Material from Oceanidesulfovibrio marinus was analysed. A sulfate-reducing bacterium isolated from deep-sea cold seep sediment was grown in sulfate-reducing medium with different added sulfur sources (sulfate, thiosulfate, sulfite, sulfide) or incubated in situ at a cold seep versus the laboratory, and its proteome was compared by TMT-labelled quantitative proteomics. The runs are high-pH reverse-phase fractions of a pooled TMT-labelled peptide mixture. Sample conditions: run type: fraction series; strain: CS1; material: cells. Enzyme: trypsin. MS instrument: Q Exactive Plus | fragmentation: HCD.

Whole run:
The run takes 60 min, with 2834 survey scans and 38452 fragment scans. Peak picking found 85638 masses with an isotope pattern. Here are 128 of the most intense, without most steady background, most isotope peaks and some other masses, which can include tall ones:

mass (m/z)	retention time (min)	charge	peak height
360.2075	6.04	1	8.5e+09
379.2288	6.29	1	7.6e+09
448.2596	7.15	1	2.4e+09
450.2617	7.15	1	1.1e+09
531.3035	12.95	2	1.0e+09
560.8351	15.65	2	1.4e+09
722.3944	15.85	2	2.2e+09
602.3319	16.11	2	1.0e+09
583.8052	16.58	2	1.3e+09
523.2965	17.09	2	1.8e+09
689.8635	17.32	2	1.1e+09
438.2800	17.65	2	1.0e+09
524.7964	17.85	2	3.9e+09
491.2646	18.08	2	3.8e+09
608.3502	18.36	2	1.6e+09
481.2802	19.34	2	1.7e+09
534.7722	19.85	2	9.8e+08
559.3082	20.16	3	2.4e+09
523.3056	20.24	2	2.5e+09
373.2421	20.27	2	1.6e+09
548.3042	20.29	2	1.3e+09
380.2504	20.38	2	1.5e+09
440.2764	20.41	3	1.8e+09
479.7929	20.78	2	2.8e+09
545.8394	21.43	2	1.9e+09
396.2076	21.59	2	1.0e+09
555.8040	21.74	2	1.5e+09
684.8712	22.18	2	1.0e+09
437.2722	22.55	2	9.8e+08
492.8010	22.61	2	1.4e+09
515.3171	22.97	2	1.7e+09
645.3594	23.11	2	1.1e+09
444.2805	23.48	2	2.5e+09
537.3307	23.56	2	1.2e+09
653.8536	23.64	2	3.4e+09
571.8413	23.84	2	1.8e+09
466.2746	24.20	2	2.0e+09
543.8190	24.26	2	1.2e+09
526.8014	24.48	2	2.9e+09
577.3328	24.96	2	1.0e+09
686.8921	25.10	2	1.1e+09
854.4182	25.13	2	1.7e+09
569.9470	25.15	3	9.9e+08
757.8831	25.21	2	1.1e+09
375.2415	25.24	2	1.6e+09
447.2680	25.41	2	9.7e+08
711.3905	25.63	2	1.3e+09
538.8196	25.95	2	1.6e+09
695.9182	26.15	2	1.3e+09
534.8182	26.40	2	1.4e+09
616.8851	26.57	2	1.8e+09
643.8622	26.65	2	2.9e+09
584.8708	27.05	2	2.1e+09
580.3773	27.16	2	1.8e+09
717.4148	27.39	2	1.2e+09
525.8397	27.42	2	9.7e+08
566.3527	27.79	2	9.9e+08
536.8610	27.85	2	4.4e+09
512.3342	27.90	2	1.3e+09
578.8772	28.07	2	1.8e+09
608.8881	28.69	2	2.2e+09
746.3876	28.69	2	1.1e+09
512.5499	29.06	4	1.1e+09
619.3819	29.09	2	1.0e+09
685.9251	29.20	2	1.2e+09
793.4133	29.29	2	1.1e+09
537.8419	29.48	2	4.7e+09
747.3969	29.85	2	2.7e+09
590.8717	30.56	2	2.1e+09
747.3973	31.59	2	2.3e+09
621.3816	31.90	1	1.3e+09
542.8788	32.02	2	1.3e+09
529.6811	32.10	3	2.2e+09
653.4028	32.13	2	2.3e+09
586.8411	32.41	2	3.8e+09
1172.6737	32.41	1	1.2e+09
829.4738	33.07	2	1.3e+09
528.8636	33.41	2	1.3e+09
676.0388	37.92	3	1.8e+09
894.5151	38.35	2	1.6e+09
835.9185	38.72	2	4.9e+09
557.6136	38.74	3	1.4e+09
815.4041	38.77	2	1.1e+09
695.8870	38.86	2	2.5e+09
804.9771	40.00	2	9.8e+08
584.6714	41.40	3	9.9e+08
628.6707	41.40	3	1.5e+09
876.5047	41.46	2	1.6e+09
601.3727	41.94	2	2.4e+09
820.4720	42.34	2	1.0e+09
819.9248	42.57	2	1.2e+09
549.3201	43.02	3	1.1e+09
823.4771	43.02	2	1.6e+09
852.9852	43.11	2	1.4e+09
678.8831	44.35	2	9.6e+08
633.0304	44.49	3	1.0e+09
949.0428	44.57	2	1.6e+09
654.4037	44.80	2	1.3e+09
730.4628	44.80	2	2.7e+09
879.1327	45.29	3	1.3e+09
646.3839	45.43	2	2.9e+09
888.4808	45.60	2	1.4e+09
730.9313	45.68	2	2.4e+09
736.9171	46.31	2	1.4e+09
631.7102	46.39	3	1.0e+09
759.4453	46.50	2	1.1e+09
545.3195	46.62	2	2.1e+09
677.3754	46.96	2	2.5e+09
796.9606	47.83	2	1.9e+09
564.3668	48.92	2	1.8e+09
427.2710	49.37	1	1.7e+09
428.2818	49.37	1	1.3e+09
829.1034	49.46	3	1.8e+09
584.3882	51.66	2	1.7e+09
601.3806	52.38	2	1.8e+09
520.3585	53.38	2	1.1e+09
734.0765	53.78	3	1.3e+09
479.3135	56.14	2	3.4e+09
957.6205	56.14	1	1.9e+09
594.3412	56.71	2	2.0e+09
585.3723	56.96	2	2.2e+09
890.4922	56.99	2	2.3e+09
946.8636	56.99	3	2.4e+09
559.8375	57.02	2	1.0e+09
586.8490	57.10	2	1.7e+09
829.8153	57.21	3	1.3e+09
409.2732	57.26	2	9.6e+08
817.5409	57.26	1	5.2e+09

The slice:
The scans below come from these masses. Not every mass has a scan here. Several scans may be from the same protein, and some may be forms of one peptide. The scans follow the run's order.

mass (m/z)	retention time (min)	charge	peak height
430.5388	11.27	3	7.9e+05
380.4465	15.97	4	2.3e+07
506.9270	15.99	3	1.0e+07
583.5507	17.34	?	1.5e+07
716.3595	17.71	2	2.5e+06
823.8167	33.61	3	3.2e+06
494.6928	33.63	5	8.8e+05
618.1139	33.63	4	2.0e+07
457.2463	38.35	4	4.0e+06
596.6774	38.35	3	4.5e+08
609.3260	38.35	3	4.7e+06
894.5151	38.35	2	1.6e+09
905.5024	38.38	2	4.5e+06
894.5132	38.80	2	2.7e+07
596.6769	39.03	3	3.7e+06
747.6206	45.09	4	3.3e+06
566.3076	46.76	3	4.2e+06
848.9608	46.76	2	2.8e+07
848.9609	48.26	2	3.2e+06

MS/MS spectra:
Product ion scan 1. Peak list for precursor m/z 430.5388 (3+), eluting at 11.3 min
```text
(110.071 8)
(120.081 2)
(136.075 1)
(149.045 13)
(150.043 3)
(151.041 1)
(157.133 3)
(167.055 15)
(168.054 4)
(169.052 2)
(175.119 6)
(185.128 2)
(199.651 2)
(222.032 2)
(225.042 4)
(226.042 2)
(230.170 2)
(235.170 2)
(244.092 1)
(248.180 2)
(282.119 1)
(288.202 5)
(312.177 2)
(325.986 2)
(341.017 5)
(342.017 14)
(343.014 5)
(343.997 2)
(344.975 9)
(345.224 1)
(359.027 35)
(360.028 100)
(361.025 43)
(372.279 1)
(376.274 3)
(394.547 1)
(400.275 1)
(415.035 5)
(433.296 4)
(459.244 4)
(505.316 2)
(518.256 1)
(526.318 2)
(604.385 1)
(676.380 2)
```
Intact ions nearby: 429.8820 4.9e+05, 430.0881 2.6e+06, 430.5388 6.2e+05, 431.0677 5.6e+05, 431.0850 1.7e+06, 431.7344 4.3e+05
Peak labels: 175.119 y1 +R, 312.177 y2 +H, 459.244 y3 +F, 282.119 b3 +SGH, 110.071 imm. H, 120.081 imm. F, 136.075 imm. Y
Candidate: SGHYDGTIFHR (confidence 30%)

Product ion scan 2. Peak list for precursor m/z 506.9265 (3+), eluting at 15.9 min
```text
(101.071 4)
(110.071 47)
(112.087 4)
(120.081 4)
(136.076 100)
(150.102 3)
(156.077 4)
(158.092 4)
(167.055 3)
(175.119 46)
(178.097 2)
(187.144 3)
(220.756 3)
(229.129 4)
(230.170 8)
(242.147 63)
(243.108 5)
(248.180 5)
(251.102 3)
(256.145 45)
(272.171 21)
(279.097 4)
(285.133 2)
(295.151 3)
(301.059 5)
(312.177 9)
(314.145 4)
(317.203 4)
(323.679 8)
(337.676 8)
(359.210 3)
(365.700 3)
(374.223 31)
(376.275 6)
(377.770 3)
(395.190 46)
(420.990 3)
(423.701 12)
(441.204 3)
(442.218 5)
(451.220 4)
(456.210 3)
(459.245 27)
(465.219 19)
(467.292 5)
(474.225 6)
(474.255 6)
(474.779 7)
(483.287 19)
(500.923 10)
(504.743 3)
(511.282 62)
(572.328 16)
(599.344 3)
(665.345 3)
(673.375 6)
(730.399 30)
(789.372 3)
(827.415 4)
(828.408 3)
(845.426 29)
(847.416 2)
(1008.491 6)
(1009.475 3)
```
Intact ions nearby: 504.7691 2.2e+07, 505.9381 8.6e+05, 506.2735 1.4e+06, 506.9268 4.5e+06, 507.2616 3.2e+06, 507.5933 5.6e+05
Peak labels: 175.119 y1 +R, 312.177 y2 +H, 459.245 y3 +F, 572.328 y4 +I, 673.375 y5 +T, 730.399 y6 +G, 365.700 y6^2+, 845.426 y7 +D, 1008.491 y8 +Y, 504.743 y8^2+, 317.203 b1 +(tmt)-S, 374.223 b2 +G, 511.282 b3 +H, 256.145 b3^2+, 337.676 b4^2+ +Y, 789.372 b5 +D, 395.190 b5^2+, 423.701 b6^2+ +G, 474.225 b7^2+ +T, 158.092 y1-17, 295.151 y2-17, 442.218 y3-17, 827.415 y7-18, 465.219 b7-18^2+, 483.287 a3, 500.923 precursor-18^3+, 251.102 internal YD-28, 279.097 internal YD, 285.133 internal FH, 110.071 imm. H, 112.087 imm. R-17, 120.081 imm. F, 136.076 imm. Y, 230.170 intact tag
Candidate: (tmt)-SGHYDGTIFHR (confidence 99%)

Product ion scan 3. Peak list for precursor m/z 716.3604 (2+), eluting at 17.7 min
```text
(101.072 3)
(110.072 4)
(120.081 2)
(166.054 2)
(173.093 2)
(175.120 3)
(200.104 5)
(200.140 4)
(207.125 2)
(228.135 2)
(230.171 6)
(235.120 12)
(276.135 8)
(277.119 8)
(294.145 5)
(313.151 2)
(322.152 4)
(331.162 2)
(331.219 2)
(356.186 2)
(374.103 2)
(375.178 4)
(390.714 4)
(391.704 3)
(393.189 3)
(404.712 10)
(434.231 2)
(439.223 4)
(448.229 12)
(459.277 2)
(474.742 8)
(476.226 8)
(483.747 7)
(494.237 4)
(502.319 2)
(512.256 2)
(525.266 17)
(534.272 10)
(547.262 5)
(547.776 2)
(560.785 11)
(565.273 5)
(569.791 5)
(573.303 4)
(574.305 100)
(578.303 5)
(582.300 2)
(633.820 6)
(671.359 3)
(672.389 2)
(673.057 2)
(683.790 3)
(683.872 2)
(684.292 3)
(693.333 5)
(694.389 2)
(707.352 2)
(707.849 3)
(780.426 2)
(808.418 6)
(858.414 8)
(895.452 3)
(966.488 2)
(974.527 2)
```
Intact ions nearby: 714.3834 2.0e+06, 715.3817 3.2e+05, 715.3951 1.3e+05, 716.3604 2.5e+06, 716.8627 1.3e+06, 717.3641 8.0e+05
Peak labels: 294.145 y2 +QF, 858.414 y8, 331.219 b1 +(tmt)-T, 459.277 b2 +Q, 574.305 b3 +D, 671.359 b4 +P, 808.418 b5 +H, 404.712 b5^2+, 895.452 b6 +S, 448.229 b6^2+, 966.488 b7 +A, 483.747 b7^2+, 534.272 b8^2+ +T, 569.791 b9^2+ +A, 633.820 b10^2+ +Q, 276.135 y2-18, 277.119 y2-17, 439.223 b6-18^2+, 474.742 b7-18^2+, 525.266 b8-18^2+, 560.785 b9-18^2+, 780.426 a5, 707.352 precursor-18^2+, 707.849 precursor-17^2+, 173.093 internal AT, 200.104 internal AQ, 207.125 internal PH-28, 235.120 internal PH, 322.152 internal PHS, 331.162 internal SATA, 393.189 internal PHSA, 494.237 internal PHSAT, 565.273 internal PHSATA, 101.072 imm. Q, 110.072 imm. H, 120.081 imm. F, 230.171 intact tag
Candidate: (tmt)-TQDPHSATAQF (confidence 99%)

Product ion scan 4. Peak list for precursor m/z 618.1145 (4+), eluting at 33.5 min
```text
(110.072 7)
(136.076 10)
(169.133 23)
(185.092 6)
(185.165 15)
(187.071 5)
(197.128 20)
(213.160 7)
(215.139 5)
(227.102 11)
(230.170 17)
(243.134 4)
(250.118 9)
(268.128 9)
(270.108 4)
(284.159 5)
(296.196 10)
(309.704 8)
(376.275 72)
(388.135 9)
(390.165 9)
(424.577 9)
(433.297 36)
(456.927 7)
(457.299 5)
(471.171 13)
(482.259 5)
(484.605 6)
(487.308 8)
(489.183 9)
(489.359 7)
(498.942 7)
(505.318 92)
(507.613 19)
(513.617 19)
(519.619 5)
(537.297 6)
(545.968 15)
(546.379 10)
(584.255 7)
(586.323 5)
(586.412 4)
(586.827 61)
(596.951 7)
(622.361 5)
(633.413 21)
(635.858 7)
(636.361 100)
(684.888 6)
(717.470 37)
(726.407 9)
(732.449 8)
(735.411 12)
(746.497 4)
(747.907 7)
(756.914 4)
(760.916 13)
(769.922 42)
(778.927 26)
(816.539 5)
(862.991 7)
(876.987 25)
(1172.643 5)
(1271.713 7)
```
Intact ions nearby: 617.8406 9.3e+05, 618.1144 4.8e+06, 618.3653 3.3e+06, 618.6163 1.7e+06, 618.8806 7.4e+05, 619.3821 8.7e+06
Peak labels: 376.275 y1 +K(tmt), 505.318 y2 +E, 309.704 y3^2+ +I, 717.470 y4 +V, 816.539 y5 +V, 457.299 y6^2+ +P, 1172.643 b6, 586.827 b6^2+, 1271.713 b7 +V, 636.361 b7^2+, 424.577 b7^3+, 684.888 b8^2+ +P, 456.927 b8^3+, 735.411 b9^2+ +T, 778.927 b10^2+ +S, 519.619 b10^3+, 876.987 b12^2+ +PV, 487.308 y2-18, 726.407 b9-18^2+, 769.922 b10-18^2+, 169.133 internal VP-28, 185.092 internal SP, 185.165 internal VI-28, 197.128 internal VP, 213.160 internal VI, 215.139 internal IE-28, 243.134 internal IE, 284.159 internal SPV, 296.196 internal PVV, 482.259 internal PTSPV, 110.072 imm. H, 230.170 intact tag
Candidate: (tmt)-K(tmt)GFHEDVPTSPVVIEK(tmt) (confidence 99%)

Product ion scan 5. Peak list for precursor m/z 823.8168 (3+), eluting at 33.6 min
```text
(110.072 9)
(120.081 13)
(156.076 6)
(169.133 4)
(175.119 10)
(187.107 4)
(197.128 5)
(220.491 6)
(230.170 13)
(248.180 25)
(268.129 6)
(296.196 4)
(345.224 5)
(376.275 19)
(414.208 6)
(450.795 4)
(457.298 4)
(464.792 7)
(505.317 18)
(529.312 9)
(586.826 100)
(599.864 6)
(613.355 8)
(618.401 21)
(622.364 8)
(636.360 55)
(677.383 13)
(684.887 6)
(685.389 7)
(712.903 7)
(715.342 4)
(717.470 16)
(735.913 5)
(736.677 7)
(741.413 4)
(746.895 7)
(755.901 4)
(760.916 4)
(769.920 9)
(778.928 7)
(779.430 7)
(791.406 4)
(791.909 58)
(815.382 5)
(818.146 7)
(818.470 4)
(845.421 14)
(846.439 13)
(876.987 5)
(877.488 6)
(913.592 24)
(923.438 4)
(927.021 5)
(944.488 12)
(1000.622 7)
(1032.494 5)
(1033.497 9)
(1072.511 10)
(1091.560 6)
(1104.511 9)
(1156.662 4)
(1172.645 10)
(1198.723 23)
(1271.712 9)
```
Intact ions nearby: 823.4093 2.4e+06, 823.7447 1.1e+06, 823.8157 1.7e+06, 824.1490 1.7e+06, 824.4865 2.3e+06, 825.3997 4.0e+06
The same neutral mass as scan 4, at another charge and at about the same time. Recurring here: that scan's b7^2+, b8^2+, b10^2+, b12^2+, y1, y2, y4 and y6^2+.
Peak labels: 376.275 y1 +K(tmt), 505.317 y2 +E, 618.401 y3 +I, 717.470 y4 +V, 913.592 y6 +PV, 457.298 y6^2+, 1000.622 y7 +S, 1198.723 y9 +PT, 599.864 y9^2+, 464.792 b4^2+, 529.312 b5^2+ +E, 1172.645 b6 +D, 586.826 b6^2+, 1271.712 b7 +V, 636.360 b7^2+, 684.887 b8^2+ +P, 778.928 b10^2+ +TS, 876.987 b12^2+ +PV, 769.920 b10-18^2+, 818.146 precursor-17^3+, 169.133 internal VP-28, 197.128 internal VP, 296.196 internal PVV, 110.072 imm. H, 120.081 imm. F, 230.170 intact tag, 685.389 b8^2+ isotope, 779.430 b10^2+ isotope, 877.488 b12^2+ isotope
Candidate: (tmt)-K(tmt)GFHEDVPTSPVVIEK(tmt) (confidence 99%)

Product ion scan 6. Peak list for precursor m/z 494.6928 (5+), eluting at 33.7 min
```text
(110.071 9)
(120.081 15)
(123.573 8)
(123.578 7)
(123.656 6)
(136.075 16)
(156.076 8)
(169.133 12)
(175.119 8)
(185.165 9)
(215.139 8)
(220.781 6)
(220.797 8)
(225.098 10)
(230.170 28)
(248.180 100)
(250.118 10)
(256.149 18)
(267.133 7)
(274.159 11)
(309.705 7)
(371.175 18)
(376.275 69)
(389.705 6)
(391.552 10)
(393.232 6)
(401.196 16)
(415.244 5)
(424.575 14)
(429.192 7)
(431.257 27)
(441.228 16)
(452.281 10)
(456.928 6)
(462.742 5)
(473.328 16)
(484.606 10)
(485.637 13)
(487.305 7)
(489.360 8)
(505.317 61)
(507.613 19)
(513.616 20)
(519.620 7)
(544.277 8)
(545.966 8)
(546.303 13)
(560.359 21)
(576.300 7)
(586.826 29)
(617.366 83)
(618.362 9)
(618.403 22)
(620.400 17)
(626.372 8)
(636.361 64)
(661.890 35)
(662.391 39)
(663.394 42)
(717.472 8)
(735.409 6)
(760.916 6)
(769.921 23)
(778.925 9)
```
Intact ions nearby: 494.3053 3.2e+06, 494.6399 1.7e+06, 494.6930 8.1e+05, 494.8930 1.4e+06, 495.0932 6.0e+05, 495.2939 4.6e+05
Same neutral mass as scan 5, in a different charge state and at about the same time. Recurring here: that scan's b6^2+, b7^2+, b10^2+, y1, y2, y3 and y4.
Peak labels: 376.275 y1 +K(tmt), 505.317 y2 +E, 618.403 y3 +I, 309.705 y3^2+, 717.472 y4 +V, 586.826 b6^2+, 391.552 b6^3+, 636.361 b7^2+ +V, 424.575 b7^3+, 456.928 b8^3+ +P, 735.409 b9^2+ +T, 778.925 b10^2+ +S, 519.620 b10^3+, 487.305 y2-18, 769.921 b10-18^2+, 110.071 imm. H, 120.081 imm. F, 230.170 intact tag
Candidate: (tmt)-K(tmt)GFHEDVPTSPVVIEK(tmt) (confidence 99%)

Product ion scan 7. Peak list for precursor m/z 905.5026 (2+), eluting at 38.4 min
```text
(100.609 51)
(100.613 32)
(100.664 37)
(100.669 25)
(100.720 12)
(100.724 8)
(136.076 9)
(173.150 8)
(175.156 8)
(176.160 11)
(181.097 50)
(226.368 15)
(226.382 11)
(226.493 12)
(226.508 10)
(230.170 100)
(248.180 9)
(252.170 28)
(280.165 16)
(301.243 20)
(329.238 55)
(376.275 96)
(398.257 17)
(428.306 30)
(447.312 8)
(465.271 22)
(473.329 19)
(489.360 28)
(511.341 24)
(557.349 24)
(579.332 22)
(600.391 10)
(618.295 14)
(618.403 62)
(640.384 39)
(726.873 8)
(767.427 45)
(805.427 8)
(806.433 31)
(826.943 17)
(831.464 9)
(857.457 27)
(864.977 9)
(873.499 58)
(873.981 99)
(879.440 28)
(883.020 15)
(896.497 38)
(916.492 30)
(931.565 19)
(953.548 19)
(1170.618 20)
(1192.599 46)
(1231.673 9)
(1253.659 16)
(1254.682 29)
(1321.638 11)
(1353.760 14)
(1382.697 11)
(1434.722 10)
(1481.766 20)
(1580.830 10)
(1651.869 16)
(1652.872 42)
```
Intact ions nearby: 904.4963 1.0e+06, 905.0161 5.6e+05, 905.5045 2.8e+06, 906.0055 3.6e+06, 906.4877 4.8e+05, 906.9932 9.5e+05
Peak labels: 376.275 y1 +K(tmt), 489.360 y2 +I, 618.403 y3 +E, 953.548 y6 +VVD(na), 1253.659 y9 +GQD, 1382.697 y10 +E, 1481.766 y11 +V, 329.238 b1 +(tmt)-V, 428.306 b2 +V, 557.349 b3 +E, 857.457 b6 +GQD, 1192.599 b9 +VVD(na), 1321.638 b10 +E, 1434.722 b11 +I, 600.391 y3-18, 301.243 a1, 896.497 precursor-18^2+, 230.170 intact tag
Candidate: (tmt)-VVEGQDVVDEIK(tmt) + a sodium ion in place of a proton (+21.982 Da) (site open) (confidence 90%)

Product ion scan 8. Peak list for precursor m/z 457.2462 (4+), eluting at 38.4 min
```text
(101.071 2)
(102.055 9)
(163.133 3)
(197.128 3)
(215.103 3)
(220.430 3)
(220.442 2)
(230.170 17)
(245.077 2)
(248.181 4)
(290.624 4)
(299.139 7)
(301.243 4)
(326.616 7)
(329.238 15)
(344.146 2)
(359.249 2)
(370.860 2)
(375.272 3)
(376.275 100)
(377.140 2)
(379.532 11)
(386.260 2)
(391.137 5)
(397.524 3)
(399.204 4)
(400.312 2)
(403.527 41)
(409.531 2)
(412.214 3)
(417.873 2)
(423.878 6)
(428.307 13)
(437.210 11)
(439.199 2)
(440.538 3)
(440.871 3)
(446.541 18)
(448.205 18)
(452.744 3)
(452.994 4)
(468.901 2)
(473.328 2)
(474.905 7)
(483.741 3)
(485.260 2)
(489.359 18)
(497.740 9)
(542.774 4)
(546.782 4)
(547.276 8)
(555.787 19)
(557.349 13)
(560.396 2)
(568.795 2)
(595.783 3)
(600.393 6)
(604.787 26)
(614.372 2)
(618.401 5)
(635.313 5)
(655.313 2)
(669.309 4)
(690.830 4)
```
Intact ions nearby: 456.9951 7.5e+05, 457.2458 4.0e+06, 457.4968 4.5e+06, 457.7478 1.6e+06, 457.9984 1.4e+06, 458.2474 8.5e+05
Against scan 7, this peptide measures about 15.97 Da heavier. Recurring here: that scan's b1, b2, b3, y1, y2 and y3.
Peak labels: 376.275 y1 +K(tmt), 489.359 y2 +I, 618.401 y3 +E, 542.774 y7^2+, 635.313 y9^2+ +GQ, 329.238 b1 +(tmt)-V, 428.307 b2 +V, 557.349 b3 +E, 614.372 b4 +G, 359.249 y1-17, 600.393 y3-18, 690.830 y10-18^2+, 301.243 a1, 400.312 a2, 452.744 precursor-18^4+, 452.994 precursor-17^4+, 215.103 internal VD, 245.077 internal DE, 344.146 internal VDE, 101.071 imm. Q, 102.055 imm. E, 230.170 intact tag
Candidate: (tmt)-VVEGQDVVDEIK(tmt) + a calcium ion in place of two protons (+37.947 Da) (site open) (confidence 90%)

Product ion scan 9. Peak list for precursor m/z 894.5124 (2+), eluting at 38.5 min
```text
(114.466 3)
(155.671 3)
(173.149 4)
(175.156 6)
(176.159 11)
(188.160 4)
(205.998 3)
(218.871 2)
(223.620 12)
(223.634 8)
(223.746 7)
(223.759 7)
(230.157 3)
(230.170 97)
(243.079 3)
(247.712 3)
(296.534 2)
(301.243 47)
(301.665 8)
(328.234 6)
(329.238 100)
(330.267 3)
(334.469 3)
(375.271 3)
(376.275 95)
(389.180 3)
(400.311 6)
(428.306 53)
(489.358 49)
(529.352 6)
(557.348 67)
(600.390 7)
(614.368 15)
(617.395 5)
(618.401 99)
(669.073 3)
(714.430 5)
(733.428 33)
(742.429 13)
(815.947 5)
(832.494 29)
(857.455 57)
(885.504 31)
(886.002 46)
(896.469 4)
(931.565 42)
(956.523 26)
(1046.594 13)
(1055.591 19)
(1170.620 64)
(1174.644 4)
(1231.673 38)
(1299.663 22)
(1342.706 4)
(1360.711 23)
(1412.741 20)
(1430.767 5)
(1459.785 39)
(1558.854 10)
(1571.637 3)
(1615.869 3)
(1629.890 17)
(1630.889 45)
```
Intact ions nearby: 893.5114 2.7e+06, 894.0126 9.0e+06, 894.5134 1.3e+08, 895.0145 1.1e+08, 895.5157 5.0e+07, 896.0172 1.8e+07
Against scan 7, this peptide measures about 21.98 Da lighter. The peaks in common include scan 7's b1, b2, b3, b6, y1, y2 and y3. Moved by the same mass: scan 7's b9 to 1170.620, b10 to 1299.663, b11 to 1412.741, y6 to 931.565, y9 to 1231.673.
Peak labels: 376.275 y1 +K(tmt), 489.358 y2 +I, 618.401 y3 +E, 733.428 y4 +D, 832.494 y5 +V, 931.565 y6 +V, 1046.594 y7 +D, 1174.644 y8 +Q, 1231.673 y9 +G, 1360.711 y10 +E, 1459.785 y11 +V, 329.238 b1 +(tmt)-V, 428.306 b2 +V, 557.348 b3 +E, 614.368 b4 +G, 742.429 b5 +Q, 857.455 b6 +D, 956.523 b7 +V, 1055.591 b8 +V, 1170.620 b9 +D, 1299.663 b10 +E, 1412.741 b11 +I, 600.390 y3-18, 1342.706 y10-18, 301.243 a1, 400.311 a2, 529.352 a3, 714.430 a5, 885.504 precursor-18^2+, 886.002 precursor-17^2+, 230.170 intact tag
Candidate: (tmt)-VVEGQDVVDEIK(tmt) (confidence 99%)

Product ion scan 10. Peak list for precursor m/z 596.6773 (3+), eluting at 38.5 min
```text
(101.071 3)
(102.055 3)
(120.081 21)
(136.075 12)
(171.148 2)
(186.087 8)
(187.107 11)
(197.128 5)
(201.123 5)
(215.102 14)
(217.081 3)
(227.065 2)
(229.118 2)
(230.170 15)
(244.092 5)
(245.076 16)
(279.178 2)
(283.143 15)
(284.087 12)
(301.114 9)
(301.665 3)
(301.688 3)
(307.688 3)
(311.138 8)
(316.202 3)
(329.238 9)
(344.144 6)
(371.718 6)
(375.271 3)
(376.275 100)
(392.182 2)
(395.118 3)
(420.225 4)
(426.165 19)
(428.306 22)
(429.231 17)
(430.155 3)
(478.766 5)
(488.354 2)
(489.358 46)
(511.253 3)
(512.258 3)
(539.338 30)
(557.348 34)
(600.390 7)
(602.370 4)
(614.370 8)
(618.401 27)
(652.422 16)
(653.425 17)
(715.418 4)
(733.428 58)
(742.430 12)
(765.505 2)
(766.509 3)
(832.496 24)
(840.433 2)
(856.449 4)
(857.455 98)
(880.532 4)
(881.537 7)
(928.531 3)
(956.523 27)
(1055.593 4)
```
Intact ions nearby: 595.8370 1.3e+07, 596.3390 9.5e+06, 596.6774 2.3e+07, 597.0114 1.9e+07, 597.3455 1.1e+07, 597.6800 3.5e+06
The same neutral mass as scan 9, in a different charge state and at about the same time. The peaks in common include scan 9's b6, b7, b8, y1, y2, y3, y4 and y5.
Peak labels: 376.275 y1 +K(tmt), 489.358 y2 +I, 618.401 y3 +E, 733.428 y4 +D, 832.496 y5 +V, 329.238 b1 +(tmt)-V, 428.306 b2 +V, 557.348 b3 +E, 614.370 b4 +G, 742.430 b5 +Q, 857.455 b6 +D, 956.523 b7 +V, 1055.593 b8 +V, 600.390 y3-18, 715.418 y4-18, 539.338 b3-18, 840.433 b6-17, 928.531 a7, 186.087 internal GQ, 187.107 internal DV-28, 201.123 internal VE-28, 215.102 internal DV, 217.081 internal DE-28, 227.065 internal DE-18, 229.118 internal VE, 244.092 internal QD, 245.076 internal DE, 301.114 internal GQD, 344.144 internal VDE, 430.155 internal EGQD, 101.071 imm. Q, 102.055 imm. E, 230.170 intact tag
Candidate: (tmt)-VVEGQDVVDEIK(tmt) (confidence 99%)

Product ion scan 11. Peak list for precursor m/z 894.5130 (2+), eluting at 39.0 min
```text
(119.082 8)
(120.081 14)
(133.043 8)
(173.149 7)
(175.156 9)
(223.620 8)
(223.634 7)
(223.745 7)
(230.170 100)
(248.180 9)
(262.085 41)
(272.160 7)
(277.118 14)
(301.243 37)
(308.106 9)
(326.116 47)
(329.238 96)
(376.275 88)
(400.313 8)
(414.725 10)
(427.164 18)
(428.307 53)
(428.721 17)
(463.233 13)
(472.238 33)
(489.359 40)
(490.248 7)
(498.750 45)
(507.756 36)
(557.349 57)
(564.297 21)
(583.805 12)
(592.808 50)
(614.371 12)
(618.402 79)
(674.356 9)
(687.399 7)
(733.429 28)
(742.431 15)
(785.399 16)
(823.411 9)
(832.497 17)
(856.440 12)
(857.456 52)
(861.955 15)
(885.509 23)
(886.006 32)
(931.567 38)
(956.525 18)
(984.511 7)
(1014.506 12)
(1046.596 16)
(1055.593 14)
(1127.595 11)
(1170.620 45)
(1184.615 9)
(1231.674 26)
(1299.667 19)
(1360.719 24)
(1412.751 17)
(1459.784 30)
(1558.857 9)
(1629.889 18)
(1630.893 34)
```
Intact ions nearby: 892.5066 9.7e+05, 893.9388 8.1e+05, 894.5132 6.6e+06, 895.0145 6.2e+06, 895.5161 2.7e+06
Same precursor as scan 9. The peaks in common include that scan's y3, y4, y5, y6, y7, y9, y10 and y11.
Peak labels: 376.275 y1 +K(tmt), 489.359 y2 +I, 618.402 y3 +E, 733.429 y4 +D, 832.497 y5 +V, 931.567 y6 +V, 1046.596 y7 +D, 1231.674 y9 +GQ, 1360.719 y10 +E, 1459.784 y11 +V, 329.238 b1 +(tmt)-V, 428.307 b2 +V, 557.349 b3 +E, 614.371 b4 +G, 742.431 b5 +Q, 857.456 b6 +D, 956.525 b7 +V, 1055.593 b8 +V, 1170.620 b9 +D, 1299.667 b10 +E, 1412.751 b11 +I, 301.243 a1, 400.313 a2, 885.509 precursor-18^2+, 886.006 precursor-17^2+, 230.170 intact tag
Candidate: (tmt)-VVEGQDVVDEIK(tmt) (confidence 99%)

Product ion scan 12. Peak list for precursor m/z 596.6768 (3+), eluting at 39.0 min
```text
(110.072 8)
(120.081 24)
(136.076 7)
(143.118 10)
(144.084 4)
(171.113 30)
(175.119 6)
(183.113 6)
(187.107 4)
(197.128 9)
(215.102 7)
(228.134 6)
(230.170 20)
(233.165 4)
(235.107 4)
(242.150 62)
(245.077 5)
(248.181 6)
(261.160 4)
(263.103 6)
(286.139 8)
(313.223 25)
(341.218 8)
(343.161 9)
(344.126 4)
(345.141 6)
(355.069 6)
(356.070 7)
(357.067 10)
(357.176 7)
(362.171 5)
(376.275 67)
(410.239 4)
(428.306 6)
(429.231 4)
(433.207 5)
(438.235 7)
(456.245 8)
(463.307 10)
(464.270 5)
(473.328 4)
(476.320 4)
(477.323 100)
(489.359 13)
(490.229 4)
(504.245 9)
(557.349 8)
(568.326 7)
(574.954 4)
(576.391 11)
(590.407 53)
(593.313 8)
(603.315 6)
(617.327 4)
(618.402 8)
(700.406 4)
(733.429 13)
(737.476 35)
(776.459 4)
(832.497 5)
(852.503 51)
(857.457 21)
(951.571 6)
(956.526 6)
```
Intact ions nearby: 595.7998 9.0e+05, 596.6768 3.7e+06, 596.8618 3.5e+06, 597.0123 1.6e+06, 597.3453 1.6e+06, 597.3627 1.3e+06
The same precursor as scan 10. Recurring here: that scan's b3, b6, b7, y1, y2, y3, y4 and y5.
Peak labels: 376.275 y1 +K(tmt), 489.359 y2 +I, 618.402 y3 +E, 733.429 y4 +D, 832.497 y5 +V, 428.306 b2 +(tmt)-VV, 557.349 b3 +E, 857.457 b6 +GQD, 956.526 b7 +V, 230.170 intact tag
Candidate: (tmt)-VVEGQDVVDEIK(tmt) (confidence 99%)

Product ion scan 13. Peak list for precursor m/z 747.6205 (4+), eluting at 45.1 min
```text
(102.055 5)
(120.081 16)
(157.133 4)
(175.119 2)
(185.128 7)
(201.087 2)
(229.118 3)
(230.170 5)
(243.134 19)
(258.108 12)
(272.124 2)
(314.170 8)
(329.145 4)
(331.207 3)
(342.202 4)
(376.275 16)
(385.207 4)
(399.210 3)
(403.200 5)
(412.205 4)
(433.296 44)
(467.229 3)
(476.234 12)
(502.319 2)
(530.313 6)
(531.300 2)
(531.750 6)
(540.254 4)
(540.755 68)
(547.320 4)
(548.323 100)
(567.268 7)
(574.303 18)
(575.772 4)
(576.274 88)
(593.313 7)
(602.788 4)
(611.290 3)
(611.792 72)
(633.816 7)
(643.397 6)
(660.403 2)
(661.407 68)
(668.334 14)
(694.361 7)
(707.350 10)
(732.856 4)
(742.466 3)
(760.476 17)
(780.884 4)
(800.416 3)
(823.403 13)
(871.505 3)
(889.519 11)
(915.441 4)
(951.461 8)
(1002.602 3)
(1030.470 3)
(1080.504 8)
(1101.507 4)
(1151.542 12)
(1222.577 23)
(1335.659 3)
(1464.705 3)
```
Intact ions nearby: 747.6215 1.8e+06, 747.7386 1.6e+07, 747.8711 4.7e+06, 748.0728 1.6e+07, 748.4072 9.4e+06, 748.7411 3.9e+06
Peak labels: 175.119 y1 +R, 800.416 y6, 915.441 y7 +N(deam), 1030.470 y8 +D, 1101.507 y9 +A, 574.303 b3 +(tmt)-TQD, 633.816 b10^2+, 707.350 b11^2+ +F, 780.884 b12^2+ +F, 1151.542 b19^2+, 120.081 imm. F, 230.170 intact tag
Candidate: (tmt)-TQDPHSATAQFFINVADN(deam)NFLNHR (confidence 85%)

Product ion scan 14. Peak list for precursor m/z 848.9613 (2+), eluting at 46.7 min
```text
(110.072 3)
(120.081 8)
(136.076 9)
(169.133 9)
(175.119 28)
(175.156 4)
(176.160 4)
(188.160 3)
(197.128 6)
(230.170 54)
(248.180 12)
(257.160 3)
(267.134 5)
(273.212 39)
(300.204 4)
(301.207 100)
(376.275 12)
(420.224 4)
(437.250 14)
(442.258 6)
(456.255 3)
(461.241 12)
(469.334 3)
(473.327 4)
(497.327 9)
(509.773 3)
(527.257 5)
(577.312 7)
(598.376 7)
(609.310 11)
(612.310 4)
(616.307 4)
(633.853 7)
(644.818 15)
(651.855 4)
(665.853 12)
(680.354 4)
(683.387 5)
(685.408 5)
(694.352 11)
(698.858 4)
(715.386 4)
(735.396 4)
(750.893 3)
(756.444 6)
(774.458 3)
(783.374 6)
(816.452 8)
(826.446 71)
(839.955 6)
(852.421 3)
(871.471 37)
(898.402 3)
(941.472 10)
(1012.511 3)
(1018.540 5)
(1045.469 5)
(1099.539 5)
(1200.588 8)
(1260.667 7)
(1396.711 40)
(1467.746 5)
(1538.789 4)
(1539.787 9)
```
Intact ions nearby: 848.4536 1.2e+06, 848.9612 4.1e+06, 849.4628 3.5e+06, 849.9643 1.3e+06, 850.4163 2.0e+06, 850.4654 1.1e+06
Peak labels: 175.119 y1 +R, 437.250 y3 +YV, 826.446 y6 +FLE, 941.472 y7 +N(deam), 1012.511 y8 +A, 1099.539 y9 +S, 1200.588 y10 +T, 1396.711 y12 +PV, 698.858 y12^2+, 301.207 b1 +(tmt)-A, 497.327 b3 +PV, 598.376 b4 +T, 685.408 b5 +S, 756.444 b6 +A, 871.471 b7 +N(deam), 1018.540 b8 +F, 1260.667 b10 +LE, 257.160 y2-17, 420.224 y3-17, 273.212 a1, 469.334 a3, 839.955 precursor-18^2+, 169.133 internal PV-28, 197.128 internal PV, 120.081 imm. F, 136.076 imm. Y, 230.170 intact tag
Candidate: (tmt)-APVTSAN(deam)FLEYVR (confidence 99%)

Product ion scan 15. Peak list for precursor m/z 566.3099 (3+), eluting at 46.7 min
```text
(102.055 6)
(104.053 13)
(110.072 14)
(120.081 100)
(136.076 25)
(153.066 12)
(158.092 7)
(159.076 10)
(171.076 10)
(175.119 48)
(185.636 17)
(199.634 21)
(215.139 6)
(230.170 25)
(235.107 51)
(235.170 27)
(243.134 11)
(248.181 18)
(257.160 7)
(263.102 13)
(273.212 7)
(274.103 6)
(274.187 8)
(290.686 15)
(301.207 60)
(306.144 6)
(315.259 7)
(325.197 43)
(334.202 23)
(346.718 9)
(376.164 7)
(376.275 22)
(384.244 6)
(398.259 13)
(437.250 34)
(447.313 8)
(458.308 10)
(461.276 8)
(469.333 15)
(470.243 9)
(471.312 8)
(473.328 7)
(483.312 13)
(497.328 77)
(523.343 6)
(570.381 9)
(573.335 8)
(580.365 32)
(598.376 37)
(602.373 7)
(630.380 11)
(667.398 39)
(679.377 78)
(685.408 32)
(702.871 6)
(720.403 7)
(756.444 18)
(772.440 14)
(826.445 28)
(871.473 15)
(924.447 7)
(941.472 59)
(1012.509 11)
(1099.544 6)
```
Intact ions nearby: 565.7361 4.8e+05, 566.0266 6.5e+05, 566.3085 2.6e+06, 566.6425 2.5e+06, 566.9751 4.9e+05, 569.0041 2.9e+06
The same neutral mass as scan 14, in a different charge state and at about the same time. The peaks in common include scan 14's b6, b7, y1, y3, y6, y7, y8 and y9.
Peak labels: 175.119 y1 +R, 274.187 y2 +V, 437.250 y3 +Y, 679.377 y5 +LE, 826.445 y6 +F, 941.472 y7 +N(deam), 1012.509 y8 +A, 1099.544 y9 +S, 301.207 b1 +(tmt)-A, 398.259 b2 +P, 497.328 b3 +V, 598.376 b4 +T, 685.408 b5 +S, 756.444 b6 +A, 871.473 b7 +N(deam), 158.092 y1-17, 257.160 y2-17, 924.447 y7-17, 580.365 b4-18, 667.398 b5-18, 273.212 a1, 469.333 a3, 570.381 a4, 159.076 internal SA, 215.139 internal LE-28, 235.107 internal N(deam)F-28, 243.134 internal LE, 263.102 internal N(deam)F, 274.103 internal SAN(deam), 102.055 imm. E, 120.081 imm. F, 136.076 imm. Y, 230.170 intact tag
Candidate: (tmt)-APVTSAN(deam)FLEYVR (confidence 99%)

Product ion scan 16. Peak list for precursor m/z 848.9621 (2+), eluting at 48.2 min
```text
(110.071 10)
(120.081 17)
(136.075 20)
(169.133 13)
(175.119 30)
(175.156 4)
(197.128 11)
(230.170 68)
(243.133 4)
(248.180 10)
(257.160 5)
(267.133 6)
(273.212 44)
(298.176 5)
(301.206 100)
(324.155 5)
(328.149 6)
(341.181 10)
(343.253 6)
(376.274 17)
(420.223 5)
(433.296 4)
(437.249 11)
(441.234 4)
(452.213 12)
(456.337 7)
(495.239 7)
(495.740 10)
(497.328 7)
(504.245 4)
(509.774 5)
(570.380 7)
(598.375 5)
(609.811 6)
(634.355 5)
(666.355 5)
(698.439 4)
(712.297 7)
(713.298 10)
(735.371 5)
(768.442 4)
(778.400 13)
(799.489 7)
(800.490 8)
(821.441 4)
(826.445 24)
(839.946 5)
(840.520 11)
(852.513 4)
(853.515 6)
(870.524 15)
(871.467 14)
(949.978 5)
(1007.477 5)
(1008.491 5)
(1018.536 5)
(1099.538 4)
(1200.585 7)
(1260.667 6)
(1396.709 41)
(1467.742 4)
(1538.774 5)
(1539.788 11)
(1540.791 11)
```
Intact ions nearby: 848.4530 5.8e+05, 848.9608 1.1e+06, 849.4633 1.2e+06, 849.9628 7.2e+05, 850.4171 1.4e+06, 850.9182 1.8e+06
Same precursor as scan 14, but 2 min later. Recurring here: that scan's b8, b10, y1, y3, y6, y9, y10 and y12.
Peak labels: 175.119 y1 +R, 437.249 y3 +YV, 826.445 y6 +FLE, 1099.538 y9 +SAN(deam), 1200.585 y10 +T, 1396.709 y12 +PV, 301.206 b1 +(tmt)-A, 497.328 b3 +PV, 598.375 b4 +T, 871.467 b7 +SAN(deam), 1018.536 b8 +F, 1260.667 b10 +LE, 257.160 y2-17, 420.223 y3-17, 273.212 a1, 570.380 a4, 839.946 precursor-18^2+, 169.133 internal PV-28, 197.128 internal PV, 243.133 internal LE, 298.176 internal PVT, 120.081 imm. F, 136.075 imm. Y, 230.170 intact tag
Candidate: (tmt)-APVTSAN(deam)FLEYVR (confidence 98%)

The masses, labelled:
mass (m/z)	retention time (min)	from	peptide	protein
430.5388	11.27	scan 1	SGHYDGTIFHR (only a guess)	Peptidyl-prolyl cis-trans isomerase (A0A6P1ZFC3), if the peptide is right
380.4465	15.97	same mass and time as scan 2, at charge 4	(tmt)-SGHYDGTIFHR	Peptidyl-prolyl cis-trans isomerase (A0A6P1ZFC3)
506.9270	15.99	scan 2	(tmt)-SGHYDGTIFHR	Peptidyl-prolyl cis-trans isomerase (A0A6P1ZFC3)
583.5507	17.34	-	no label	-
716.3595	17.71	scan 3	(tmt)-TQDPHSATAQF	Peptidyl-prolyl cis-trans isomerase (A0A6P1ZFC3)
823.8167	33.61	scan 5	(tmt)-K(tmt)GFHEDVPTSPVVIEK(tmt)	Peptidyl-prolyl cis-trans isomerase (A0A6P1ZFC3)
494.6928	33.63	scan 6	(tmt)-K(tmt)GFHEDVPTSPVVIEK(tmt)	Peptidyl-prolyl cis-trans isomerase (A0A6P1ZFC3)
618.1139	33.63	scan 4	(tmt)-K(tmt)GFHEDVPTSPVVIEK(tmt)	Peptidyl-prolyl cis-trans isomerase (A0A6P1ZFC3)
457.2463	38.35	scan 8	(tmt)-VVEGQDVVDEIK(tmt) + a calcium ion in place of two protons (+37.947 Da) (site open)	Peptidyl-prolyl cis-trans isomerase (A0A6P1ZFC3)
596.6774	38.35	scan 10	(tmt)-VVEGQDVVDEIK(tmt)	Peptidyl-prolyl cis-trans isomerase (A0A6P1ZFC3)
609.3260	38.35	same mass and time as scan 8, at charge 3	(tmt)-VVEGQDVVDEIK(tmt) plus a calcium ion in place of two protons (+37.947 Da), site not determined	Peptidyl-prolyl cis-trans isomerase (A0A6P1ZFC3)
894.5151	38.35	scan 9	(tmt)-VVEGQDVVDEIK(tmt)	Peptidyl-prolyl cis-trans isomerase (A0A6P1ZFC3)
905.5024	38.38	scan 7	(tmt)-VVEGQDVVDEIK(tmt) with a sodium ion in place of a proton (+21.982 Da); the site is not settled	Peptidyl-prolyl cis-trans isomerase (A0A6P1ZFC3)
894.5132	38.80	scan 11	(tmt)-VVEGQDVVDEIK(tmt)	Peptidyl-prolyl cis-trans isomerase (A0A6P1ZFC3)
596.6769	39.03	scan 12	(tmt)-VVEGQDVVDEIK(tmt)	Peptidyl-prolyl cis-trans isomerase (A0A6P1ZFC3)
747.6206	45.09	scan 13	(tmt)-TQDPHSATAQFFINVADN(deam)NFLNHR	Peptidyl-prolyl cis-trans isomerase (A0A6P1ZFC3)
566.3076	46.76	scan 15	(tmt)-APVTSAN(deam)FLEYVR	Peptidyl-prolyl cis-trans isomerase (A0A6P1ZFC3)
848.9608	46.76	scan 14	(tmt)-APVTSAN(deam)FLEYVR	Peptidyl-prolyl cis-trans isomerase (A0A6P1ZFC3)
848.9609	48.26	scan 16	(tmt)-APVTSAN(deam)FLEYVR	Peptidyl-prolyl cis-trans isomerase (A0A6P1ZFC3)

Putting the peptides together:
- Scans 2, 3, 4, 5, 6, 7, 8, 9, 10, 11, 12, 13, 14, 15 and 16: 6 peptides of Peptidyl-prolyl cis-trans isomerase (DQK91_13700, A0A6P1ZFC3). These scans cover residues 20-43, 88-111, 126-137 and 144-159 of its 168 residues. Scan 1 may belong here too.